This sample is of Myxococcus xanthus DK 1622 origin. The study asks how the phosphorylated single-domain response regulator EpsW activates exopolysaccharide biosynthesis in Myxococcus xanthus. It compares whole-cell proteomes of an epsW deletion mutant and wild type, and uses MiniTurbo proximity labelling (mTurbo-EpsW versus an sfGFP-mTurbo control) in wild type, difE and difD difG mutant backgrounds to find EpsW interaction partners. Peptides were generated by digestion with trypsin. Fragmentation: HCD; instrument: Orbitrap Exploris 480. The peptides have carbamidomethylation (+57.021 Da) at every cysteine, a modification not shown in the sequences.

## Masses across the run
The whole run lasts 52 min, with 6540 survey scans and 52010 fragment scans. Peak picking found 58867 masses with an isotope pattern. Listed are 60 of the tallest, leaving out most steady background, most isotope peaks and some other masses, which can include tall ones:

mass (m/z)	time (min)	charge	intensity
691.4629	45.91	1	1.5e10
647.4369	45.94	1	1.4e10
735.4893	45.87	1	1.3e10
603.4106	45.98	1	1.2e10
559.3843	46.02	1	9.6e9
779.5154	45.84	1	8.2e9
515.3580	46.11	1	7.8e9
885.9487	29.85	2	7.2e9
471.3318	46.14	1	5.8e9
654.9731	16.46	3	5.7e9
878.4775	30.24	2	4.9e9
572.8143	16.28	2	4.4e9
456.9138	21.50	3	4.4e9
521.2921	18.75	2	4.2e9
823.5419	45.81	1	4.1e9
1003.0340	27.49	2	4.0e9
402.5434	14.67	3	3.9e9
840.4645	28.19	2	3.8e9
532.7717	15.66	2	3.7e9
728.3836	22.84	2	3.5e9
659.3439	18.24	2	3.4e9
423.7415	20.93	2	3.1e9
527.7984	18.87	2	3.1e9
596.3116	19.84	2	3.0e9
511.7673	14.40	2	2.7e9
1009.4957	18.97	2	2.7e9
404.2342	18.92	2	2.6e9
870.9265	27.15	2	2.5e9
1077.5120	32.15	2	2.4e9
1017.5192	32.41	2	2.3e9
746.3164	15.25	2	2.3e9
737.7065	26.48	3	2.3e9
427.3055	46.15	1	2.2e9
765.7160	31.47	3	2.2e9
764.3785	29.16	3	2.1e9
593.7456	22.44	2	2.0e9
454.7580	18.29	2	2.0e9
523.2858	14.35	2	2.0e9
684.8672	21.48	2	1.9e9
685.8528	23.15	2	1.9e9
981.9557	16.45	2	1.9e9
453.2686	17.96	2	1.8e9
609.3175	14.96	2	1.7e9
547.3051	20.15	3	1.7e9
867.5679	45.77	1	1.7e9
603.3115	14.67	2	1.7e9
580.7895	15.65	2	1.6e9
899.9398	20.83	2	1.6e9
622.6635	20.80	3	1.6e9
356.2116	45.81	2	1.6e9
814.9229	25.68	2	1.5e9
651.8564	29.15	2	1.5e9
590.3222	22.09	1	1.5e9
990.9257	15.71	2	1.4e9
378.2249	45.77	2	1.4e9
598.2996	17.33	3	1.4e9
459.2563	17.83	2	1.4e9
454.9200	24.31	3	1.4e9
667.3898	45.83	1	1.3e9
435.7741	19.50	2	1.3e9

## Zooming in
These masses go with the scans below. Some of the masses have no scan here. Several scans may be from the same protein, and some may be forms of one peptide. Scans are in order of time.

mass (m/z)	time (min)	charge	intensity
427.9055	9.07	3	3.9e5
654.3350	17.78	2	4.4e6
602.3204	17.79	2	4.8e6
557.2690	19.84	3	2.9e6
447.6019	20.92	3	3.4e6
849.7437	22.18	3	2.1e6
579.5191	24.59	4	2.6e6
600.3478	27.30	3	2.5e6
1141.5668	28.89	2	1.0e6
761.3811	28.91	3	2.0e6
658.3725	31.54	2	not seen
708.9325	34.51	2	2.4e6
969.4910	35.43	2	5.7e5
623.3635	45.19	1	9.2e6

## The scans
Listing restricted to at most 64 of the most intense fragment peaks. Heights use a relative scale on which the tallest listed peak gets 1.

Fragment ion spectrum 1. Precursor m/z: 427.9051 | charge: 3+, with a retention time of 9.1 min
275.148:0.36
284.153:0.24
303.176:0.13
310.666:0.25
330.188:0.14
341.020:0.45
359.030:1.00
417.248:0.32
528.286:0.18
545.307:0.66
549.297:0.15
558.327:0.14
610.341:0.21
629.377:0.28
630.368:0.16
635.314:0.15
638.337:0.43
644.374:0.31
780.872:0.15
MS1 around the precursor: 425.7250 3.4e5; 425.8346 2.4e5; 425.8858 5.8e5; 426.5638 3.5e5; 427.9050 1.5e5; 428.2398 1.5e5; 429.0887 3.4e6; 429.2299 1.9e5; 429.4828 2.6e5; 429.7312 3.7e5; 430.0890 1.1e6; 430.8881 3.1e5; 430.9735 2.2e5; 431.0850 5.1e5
Matches:
1. RHTATAVQLER	90%
Protein: histidine kinase (MXAN_0733, Q1DEC4)
Ions assigned: 275.148 -> b5-H2O^2, 284.153 -> b5^2, 310.666 -> b6-H2O^2, 330.188 -> y9^3, 417.248 -> y3, 528.286 -> y4-NH3, 545.307 -> y4, 549.297 -> b5-H2O, 610.341 -> a6, 638.337 -> b6, 644.374 -> y5

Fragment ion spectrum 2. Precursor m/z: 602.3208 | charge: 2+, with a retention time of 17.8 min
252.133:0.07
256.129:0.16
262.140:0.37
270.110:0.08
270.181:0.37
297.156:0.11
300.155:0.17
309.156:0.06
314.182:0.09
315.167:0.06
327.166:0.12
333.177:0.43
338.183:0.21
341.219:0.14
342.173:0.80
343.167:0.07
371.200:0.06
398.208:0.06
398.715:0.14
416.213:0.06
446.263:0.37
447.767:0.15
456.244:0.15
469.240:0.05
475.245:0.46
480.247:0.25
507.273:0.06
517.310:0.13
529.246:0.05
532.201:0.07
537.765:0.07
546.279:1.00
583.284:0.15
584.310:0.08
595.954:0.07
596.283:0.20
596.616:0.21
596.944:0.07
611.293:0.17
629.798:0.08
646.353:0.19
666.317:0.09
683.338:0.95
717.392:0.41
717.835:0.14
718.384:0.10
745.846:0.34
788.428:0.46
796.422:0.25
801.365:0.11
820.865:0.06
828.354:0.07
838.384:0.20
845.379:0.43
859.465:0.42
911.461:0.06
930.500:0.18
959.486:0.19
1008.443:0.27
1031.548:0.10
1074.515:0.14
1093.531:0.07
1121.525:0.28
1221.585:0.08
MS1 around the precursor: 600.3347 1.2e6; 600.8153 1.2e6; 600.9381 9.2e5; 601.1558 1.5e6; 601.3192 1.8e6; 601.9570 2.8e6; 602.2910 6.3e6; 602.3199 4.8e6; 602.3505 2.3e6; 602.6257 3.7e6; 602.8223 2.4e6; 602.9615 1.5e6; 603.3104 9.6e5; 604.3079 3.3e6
Matches:
1. ATTAAAAEAALSR	99%
Protein: histidine kinase (MXAN_0733, Q1DEC4)
Ions assigned: 256.129 -> b3-H2O, 315.167 -> y6-NH3^2, 327.166 -> b4-H2O, 398.208 -> b5-H2O, 416.213 -> b5, 469.240 -> b6-H2O, 507.273 -> y11-H2O^2, 517.310 -> y5, 646.353 -> y6, 717.392 -> y7, 788.428 -> y8, 859.465 -> y9, 930.500 -> y10, 1031.548 -> y11
Looks chimeric with: KGQGPDFDYLHAHYR [z=3] - 314.182 -> b3, 338.183 -> y2, 475.245 -> y3, 546.279 -> y4, 583.284 -> b6, 683.338 -> y5, 796.422 -> y6, 845.379 -> b8, 959.486 -> y7, 1008.443 -> b9, 1074.515 -> y8, 1121.525 -> b10, 1221.585 -> y9

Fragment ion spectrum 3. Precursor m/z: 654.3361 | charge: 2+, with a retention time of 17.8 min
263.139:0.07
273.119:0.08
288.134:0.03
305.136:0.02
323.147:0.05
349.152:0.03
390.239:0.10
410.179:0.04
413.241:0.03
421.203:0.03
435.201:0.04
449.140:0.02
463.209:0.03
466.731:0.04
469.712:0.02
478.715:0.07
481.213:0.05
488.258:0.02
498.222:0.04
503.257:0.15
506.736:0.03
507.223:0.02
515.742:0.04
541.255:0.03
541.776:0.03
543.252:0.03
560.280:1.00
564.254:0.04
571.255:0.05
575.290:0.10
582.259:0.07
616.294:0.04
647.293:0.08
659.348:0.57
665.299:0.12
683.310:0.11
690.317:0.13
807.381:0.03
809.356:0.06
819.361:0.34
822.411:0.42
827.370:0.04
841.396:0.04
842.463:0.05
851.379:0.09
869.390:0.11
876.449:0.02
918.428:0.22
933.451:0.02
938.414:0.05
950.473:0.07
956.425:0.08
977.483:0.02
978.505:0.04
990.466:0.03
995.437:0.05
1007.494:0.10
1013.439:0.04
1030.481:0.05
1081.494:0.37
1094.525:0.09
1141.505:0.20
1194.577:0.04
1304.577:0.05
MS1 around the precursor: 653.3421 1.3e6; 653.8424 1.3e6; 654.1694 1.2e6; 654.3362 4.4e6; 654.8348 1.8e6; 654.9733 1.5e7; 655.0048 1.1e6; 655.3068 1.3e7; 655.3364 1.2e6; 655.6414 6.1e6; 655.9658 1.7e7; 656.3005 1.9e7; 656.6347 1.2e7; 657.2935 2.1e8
Matches:
1. ILYVEDSAQNR	99%
Protein: histidine kinase (MXAN_0733, Q1DEC4)
Ions assigned: 390.239 -> b3, 410.179 -> y7^2, 488.258 -> y4, 541.255 -> y9^2, 575.290 -> y5, 690.317 -> y6, 819.361 -> y7, 918.428 -> y8, 1081.494 -> y9, 1194.577 -> y10
Looks chimeric with: NAHSATTWSGQYVGGAEAR [z=3] - 323.147 -> b3, 481.213 -> b5, 503.257 -> y5, 560.280 -> y6, 659.348 -> y7, 683.310 -> b7, 822.411 -> y8, 869.390 -> b8, 950.473 -> y9, 956.425 -> b9, 1007.494 -> y10, 1013.439 -> b10, 1094.525 -> y11, 1141.505 -> b11

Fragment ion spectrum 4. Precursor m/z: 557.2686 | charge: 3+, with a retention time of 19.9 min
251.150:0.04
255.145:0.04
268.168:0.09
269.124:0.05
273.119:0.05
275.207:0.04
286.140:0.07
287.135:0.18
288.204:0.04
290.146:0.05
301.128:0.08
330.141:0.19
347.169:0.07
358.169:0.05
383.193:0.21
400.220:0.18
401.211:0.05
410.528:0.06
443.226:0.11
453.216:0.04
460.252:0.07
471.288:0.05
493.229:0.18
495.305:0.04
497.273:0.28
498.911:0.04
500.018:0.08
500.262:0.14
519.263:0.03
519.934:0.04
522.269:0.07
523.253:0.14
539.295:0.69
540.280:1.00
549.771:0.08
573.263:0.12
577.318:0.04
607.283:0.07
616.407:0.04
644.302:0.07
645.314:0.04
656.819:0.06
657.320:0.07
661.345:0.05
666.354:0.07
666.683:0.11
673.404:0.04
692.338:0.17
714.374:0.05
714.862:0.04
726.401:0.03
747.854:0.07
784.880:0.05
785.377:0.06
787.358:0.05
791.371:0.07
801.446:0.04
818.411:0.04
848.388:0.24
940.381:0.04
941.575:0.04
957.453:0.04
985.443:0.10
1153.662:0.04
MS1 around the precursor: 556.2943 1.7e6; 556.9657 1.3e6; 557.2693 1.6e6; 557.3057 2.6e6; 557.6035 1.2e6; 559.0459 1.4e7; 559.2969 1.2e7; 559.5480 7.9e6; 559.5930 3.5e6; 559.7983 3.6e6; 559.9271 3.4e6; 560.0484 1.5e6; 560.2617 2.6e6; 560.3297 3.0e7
Matches:
1. TGQAVDIHGFAPDDAR	98%
Protein: O-methyltransferase (MXAN_6628, Q1CXX7)
Ions assigned: 269.124 -> b3-H2O, 286.140 -> internal AVD, 287.135 -> b3, 358.169 -> b4, 493.229 -> y9^2, 549.771 -> y10^2, 573.263 -> y5, 607.283 -> y11^2, 644.302 -> y6, 656.819 -> y12^2, 657.320 -> y12^2 iso1, 692.338 -> y13^2, 747.854 -> y14-NH3^2, 784.880 -> y15^2, 785.377 -> y15^2 iso1, 791.371 -> y7, 848.388 -> y8, 985.443 -> y9

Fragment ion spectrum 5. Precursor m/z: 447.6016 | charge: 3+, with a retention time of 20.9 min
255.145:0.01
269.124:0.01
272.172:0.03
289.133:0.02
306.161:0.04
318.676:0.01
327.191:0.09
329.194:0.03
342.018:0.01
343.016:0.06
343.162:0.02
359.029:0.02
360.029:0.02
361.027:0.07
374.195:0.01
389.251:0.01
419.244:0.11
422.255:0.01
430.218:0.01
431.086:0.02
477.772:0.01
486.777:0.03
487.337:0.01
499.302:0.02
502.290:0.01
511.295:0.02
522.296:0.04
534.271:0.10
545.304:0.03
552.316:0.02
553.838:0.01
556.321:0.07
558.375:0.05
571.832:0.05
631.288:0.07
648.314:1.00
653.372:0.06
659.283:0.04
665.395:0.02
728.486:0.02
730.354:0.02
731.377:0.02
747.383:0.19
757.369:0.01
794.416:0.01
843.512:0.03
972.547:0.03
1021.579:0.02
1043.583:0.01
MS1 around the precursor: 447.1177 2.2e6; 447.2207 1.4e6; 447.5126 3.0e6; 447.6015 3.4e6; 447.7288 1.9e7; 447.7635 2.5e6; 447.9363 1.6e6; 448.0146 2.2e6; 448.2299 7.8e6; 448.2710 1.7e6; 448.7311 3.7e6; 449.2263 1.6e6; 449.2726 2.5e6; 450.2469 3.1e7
Matches:
1. VVVAEDGIAALKR	90%
Protein: histidine kinase (MXAN_0733, Q1DEC4)
Ions assigned: 422.255 -> y8^2, 477.772 -> y9-H2O^2, 486.777 -> y9^2, 487.337 -> y4, 522.296 -> y10^2, 558.375 -> y5, 571.832 -> y11^2, 728.486 -> y7, 843.512 -> y8, 972.547 -> y9, 1043.583 -> y10
Looks chimeric with: VKGLAHITGSGIPGNLPR [z=4] - 272.172 -> y2, 499.302 -> y4, 556.321 -> y5, 653.372 -> y6, 1021.579 -> b11

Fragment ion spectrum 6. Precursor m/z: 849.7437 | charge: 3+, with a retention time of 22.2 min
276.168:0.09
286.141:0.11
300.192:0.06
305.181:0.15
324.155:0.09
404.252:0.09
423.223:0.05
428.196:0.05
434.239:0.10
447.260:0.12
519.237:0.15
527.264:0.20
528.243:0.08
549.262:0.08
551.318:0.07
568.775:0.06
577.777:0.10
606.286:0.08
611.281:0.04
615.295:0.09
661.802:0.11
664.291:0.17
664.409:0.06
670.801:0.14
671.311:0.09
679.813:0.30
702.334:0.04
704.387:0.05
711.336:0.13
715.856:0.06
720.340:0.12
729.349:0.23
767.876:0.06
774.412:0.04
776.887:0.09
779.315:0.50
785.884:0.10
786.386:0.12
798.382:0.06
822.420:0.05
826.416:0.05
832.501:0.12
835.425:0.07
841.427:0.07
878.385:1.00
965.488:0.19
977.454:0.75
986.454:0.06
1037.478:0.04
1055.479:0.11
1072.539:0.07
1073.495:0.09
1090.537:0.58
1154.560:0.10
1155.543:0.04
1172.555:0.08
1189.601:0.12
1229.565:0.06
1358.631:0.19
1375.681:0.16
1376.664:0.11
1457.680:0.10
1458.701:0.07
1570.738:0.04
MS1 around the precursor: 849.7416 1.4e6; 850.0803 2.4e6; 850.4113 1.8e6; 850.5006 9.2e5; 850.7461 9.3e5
Matches:
1. SLHQSSGTSTSVGEVLVVDDDSATR	99%
Protein: histidine kinase (MXAN_0733, Q1DEC4)
Ions assigned: 276.168 -> y2, 286.141 -> internal VGE, 434.239 -> y4, 528.243 -> b11-H2O^2, 549.262 -> y5, 577.777 -> b12-H2O^2, 606.286 -> b13-H2O^2, 615.295 -> b13^2, 664.291 -> y6, 670.801 -> b14-H2O^2, 671.311 -> b14-NH3^2, 679.813 -> b14^2, 720.340 -> b15-H2O^2, 729.349 -> b15^2, 776.887 -> b16-H2O^2, 779.315 -> y7, 785.884 -> b16^2, 786.386 -> b16^2 iso1, 798.382 -> b8, 826.416 -> b17-H2O^2, 835.425 -> b17^2, 878.385 -> y8, 977.454 -> y9, 986.454 -> b10, 1055.479 -> b11-H2O, 1072.539 -> y10-H2O, 1073.495 -> b11, 1090.537 -> y10, 1154.560 -> b12-H2O, 1155.543 -> b12-NH3, 1172.555 -> b12, 1189.601 -> y11, 1229.565 -> b13, 1358.631 -> b14, 1375.681 -> y13, 1457.680 -> b15

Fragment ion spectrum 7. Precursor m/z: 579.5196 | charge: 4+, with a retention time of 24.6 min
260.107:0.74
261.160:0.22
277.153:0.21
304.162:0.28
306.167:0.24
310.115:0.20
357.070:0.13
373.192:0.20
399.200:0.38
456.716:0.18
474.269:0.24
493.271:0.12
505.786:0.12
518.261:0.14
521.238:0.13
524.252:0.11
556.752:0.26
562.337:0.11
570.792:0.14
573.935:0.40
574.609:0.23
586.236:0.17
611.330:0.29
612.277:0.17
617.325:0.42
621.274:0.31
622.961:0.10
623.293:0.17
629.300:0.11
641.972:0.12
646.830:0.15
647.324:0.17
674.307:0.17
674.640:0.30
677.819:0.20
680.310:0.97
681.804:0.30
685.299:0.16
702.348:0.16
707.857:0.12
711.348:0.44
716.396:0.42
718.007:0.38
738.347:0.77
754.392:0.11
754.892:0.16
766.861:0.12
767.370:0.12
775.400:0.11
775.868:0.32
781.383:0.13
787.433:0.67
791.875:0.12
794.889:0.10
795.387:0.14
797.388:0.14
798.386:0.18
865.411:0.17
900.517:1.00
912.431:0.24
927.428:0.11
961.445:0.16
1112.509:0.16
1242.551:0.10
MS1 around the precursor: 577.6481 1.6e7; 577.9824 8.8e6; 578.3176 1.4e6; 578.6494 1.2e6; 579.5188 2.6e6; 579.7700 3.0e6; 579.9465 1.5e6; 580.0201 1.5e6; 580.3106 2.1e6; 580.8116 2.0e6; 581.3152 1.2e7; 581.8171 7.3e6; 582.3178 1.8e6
Matches:
1. YLN[+0.9840]GHFEVIEAEDGEHGLER	95%
Protein: histidine kinase (MXAN_0733, Q1DEC4)
Ions assigned: 277.153 -> b2, 304.162 -> y2, 306.167 -> y5^2, 310.115 -> internal N[+0.9840]GH, 399.200 -> y7^2, 456.716 -> y8^2, 474.269 -> y4, 521.238 -> y9^2, 556.752 -> y10^2, 611.330 -> y5, 612.277 -> y11-H2O^2, 621.274 -> y11^2, 622.961 -> y16^3, 623.293 -> y16^3 iso1, 629.300 -> b11-NH3^2, 641.972 -> y17^3, 677.819 -> y12^2, 680.310 -> y18^3, 718.007 -> y19^3, 791.875 -> y14^2, 797.388 -> y7, 865.411 -> y15^2, 912.431 -> y8, 961.445 -> b8, 1112.509 -> y10

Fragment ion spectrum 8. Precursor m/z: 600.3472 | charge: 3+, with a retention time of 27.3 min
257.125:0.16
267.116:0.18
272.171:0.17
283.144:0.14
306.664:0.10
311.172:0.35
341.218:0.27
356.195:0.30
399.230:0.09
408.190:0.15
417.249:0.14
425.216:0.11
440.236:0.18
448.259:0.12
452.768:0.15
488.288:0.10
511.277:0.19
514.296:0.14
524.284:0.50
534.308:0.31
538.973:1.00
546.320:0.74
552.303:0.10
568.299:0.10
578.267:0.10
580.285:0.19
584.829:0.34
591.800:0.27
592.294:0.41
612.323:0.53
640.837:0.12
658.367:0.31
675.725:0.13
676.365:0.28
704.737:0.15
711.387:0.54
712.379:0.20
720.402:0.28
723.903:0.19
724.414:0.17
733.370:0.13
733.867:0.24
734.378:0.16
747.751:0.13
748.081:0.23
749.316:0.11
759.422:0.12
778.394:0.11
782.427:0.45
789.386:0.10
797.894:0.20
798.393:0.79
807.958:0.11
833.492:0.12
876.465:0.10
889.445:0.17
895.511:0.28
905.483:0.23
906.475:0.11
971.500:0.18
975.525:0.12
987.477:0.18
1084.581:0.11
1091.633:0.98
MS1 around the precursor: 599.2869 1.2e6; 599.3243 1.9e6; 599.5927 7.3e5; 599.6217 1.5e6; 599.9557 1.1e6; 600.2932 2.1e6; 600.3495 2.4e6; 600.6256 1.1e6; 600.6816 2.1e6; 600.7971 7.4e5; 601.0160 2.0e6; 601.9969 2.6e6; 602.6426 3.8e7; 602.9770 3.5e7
Matches:
1. ALPAAANVPVIAVTAHAGR	99%
Protein: histidine kinase (MXAN_0733, Q1DEC4)
Ions assigned: 257.125 -> internal AAN, 306.664 -> y6^2, 311.172 -> internal NVP, 356.195 -> y7^2, 425.216 -> internal PAAAN, 440.236 -> y4, 448.259 -> y9^2, 511.277 -> y5, 524.284 -> internal PAAANV, 538.973 -> y17^3, 546.320 -> y11^2, 612.323 -> y6, 711.387 -> y7, 782.427 -> y8, 807.958 -> y17^2, 895.511 -> y9, 1091.633 -> y11

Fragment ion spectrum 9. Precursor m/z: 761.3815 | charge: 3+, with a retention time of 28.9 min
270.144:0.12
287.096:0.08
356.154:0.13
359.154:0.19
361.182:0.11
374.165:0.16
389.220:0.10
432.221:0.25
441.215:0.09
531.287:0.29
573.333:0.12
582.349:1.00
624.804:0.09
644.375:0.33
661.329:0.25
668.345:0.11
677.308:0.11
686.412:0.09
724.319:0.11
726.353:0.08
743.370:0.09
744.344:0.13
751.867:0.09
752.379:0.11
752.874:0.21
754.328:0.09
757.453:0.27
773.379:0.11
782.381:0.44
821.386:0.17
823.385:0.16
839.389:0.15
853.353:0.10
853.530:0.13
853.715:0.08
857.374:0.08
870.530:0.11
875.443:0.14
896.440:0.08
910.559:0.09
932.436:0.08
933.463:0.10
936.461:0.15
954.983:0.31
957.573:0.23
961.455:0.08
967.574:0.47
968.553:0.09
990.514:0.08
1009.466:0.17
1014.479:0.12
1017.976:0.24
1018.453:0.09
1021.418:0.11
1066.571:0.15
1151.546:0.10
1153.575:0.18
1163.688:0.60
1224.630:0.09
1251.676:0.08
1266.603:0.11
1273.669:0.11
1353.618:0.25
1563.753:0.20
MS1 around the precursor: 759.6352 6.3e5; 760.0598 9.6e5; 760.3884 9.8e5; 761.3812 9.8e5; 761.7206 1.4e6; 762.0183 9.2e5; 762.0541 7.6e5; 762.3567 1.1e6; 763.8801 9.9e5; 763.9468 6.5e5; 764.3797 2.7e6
Matches:
1. ASSQPPSDSPADNASLLLVAGER	90%
Protein: histidine kinase (MXAN_0733, Q1DEC4)
Ions assigned: 356.154 -> b4-H2O, 361.182 -> y3, 374.165 -> b4, 432.221 -> y4, 531.287 -> y5, 644.375 -> y6, 757.453 -> y7, 857.374 -> b9, 870.530 -> y8, 954.983 -> y19^2, 957.573 -> y9

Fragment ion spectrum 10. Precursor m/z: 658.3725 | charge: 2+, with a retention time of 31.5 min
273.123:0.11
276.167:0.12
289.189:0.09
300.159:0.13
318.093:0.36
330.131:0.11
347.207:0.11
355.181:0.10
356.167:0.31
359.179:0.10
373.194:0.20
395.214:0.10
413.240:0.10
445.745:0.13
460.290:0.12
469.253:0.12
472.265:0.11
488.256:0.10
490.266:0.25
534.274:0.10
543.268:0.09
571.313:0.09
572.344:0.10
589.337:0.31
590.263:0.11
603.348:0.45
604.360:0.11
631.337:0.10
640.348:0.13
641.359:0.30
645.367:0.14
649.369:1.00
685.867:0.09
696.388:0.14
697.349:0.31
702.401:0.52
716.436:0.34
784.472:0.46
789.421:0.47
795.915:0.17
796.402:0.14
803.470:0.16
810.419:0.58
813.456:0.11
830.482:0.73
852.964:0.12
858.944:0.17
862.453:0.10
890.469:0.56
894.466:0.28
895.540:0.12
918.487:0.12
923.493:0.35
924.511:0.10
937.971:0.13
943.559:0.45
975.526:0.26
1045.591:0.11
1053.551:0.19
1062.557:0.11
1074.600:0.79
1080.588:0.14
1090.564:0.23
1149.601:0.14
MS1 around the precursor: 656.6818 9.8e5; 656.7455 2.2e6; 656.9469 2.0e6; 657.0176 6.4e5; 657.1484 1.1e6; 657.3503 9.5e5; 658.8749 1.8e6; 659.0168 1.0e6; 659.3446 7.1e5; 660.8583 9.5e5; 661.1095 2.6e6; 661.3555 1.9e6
Matches:
1. QIMLNLLSNAAK	99%
Protein: histidine kinase (MXAN_0733, Q1DEC4)
Ions assigned: 273.123 -> internal SNA, 289.189 -> y3, 355.181 -> b3-H2O, 356.167 -> b3-NH3, 359.179 -> internal MLN, 373.194 -> b3, 469.253 -> b4-NH3, 472.265 -> internal IMLN, 490.266 -> y5, 603.348 -> y6, 649.369 -> prec-H2O^2, 696.388 -> b6-NH3, 716.436 -> y7, 813.456 -> y8-NH3, 830.482 -> y8, 943.559 -> y9, 1074.600 -> y10, 1080.588 -> b10-H2O

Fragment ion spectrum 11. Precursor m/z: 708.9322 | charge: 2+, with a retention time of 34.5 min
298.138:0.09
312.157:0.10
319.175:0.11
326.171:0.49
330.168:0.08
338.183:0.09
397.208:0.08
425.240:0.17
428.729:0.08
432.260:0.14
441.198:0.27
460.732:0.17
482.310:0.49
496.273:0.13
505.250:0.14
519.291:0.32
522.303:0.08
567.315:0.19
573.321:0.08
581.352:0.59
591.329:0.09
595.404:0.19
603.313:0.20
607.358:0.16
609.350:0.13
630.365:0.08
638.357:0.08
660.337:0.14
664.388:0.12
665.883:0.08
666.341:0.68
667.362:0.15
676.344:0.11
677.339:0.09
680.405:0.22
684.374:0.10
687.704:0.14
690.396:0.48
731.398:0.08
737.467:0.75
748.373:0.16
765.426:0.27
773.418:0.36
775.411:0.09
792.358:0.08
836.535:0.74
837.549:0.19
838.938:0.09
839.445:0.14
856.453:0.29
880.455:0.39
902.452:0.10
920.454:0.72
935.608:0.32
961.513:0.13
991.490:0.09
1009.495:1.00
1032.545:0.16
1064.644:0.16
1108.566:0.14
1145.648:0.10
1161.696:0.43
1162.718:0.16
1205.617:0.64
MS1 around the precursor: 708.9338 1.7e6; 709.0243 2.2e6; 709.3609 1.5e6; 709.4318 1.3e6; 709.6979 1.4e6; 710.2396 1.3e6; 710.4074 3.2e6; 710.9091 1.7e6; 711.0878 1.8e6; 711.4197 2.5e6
Matches:
1. LAAPEVVAAIPLPR	99%
Protein: O-methyltransferase (MXAN_6628, Q1CXX7)
Ions assigned: 298.138 -> internal APE, 326.171 -> internal PEV, 397.208 -> internal APEV, 425.240 -> internal PEVV, 482.310 -> y4, 496.273 -> internal PEVVA, 567.315 -> internal PEVVAA, 581.352 -> y11^2, 595.404 -> y5, 680.405 -> b7, 737.467 -> y7, 836.535 -> y8, 935.608 -> y9, 1064.644 -> y10, 1161.696 -> y11

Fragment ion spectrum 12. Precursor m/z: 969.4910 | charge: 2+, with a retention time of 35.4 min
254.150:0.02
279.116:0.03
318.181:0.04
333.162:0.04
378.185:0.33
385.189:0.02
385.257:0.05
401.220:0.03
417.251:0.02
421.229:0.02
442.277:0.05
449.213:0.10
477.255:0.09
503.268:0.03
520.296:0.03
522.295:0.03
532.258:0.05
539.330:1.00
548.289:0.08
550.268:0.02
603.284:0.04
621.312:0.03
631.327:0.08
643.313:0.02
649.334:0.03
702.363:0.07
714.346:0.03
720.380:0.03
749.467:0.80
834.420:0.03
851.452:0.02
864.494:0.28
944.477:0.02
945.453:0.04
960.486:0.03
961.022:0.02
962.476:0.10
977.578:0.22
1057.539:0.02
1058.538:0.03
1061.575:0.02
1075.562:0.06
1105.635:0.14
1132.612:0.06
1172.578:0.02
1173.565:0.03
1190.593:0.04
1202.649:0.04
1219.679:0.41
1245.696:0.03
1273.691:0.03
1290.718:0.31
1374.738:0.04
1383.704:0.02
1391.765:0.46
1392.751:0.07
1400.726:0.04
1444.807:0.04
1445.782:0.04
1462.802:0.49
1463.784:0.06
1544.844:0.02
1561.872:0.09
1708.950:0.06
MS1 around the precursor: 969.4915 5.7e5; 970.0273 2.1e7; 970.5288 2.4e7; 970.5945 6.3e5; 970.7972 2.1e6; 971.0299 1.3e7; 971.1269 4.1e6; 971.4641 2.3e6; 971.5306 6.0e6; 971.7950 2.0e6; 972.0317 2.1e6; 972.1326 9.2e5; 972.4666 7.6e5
Matches:
1. EQAESFIAIDTEILETK at M+1	50%
2. MRQMSGGVIPGAGGGPRGPR	10%
Protein: histidine kinase (MXAN_0733, Q1DEC4), if the peptide is right
Ions assigned for the leading candidate: 960.486 -> prec-NH3^2, 1061.575 -> y9, 1132.612 -> y10, 1245.696 -> y11, 1374.738 -> y12-H2O, 1392.751 -> y12

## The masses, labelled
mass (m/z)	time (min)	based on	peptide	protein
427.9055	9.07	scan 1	RHTATAVQLER	histidine kinase (Q1DEC4)
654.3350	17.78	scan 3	ILYVEDSAQNR	histidine kinase (Q1DEC4)
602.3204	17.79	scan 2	ATTAAAAEAALSR	histidine kinase (Q1DEC4)
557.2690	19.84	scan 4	TGQAVDIHGFAPDDAR	O-methyltransferase (Q1CXX7)
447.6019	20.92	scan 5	VVVAEDGIAALKR	histidine kinase (Q1DEC4)
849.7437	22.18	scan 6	SLHQSSGTSTSVGEVLVVDDDSATR	histidine kinase (Q1DEC4)
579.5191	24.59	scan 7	YLN[+0.9840]GHFEVIEAEDGEHGLER	histidine kinase (Q1DEC4)
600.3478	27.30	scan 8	ALPAAANVPVIAVTAHAGR	histidine kinase (Q1DEC4)
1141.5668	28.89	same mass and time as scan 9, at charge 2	ASSQPPSDSPADNASLLLVAGER	histidine kinase (Q1DEC4)
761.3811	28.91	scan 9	ASSQPPSDSPADNASLLLVAGER	histidine kinase (Q1DEC4)
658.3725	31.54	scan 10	QIMLNLLSNAAK	histidine kinase (Q1DEC4)
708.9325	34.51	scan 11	LAAPEVVAAIPLPR	O-methyltransferase (Q1CXX7)
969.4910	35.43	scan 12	EQAESFIAIDTEILETK at M+1 (uncertain)	histidine kinase (Q1DEC4), if the peptide is right
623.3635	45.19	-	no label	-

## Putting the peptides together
- Scans 1, 2, 3, 5, 6, 7, 8, 9 and 10: 9 peptides of histidine kinase (MXAN_0733, Q1DEC4). These scans cover residues 2-24, 45-57, 137-147, 471-482, 633-645, 720-744, 862-872, 878-897 and 926-944 of its 981 residues. Scan 12 may belong here too.
- Scans 4 and 11: 2 peptides of O-methyltransferase (MXAN_6628, Q1CXX7). These scans cover residues 120-135 and 149-162 of its 334 residues.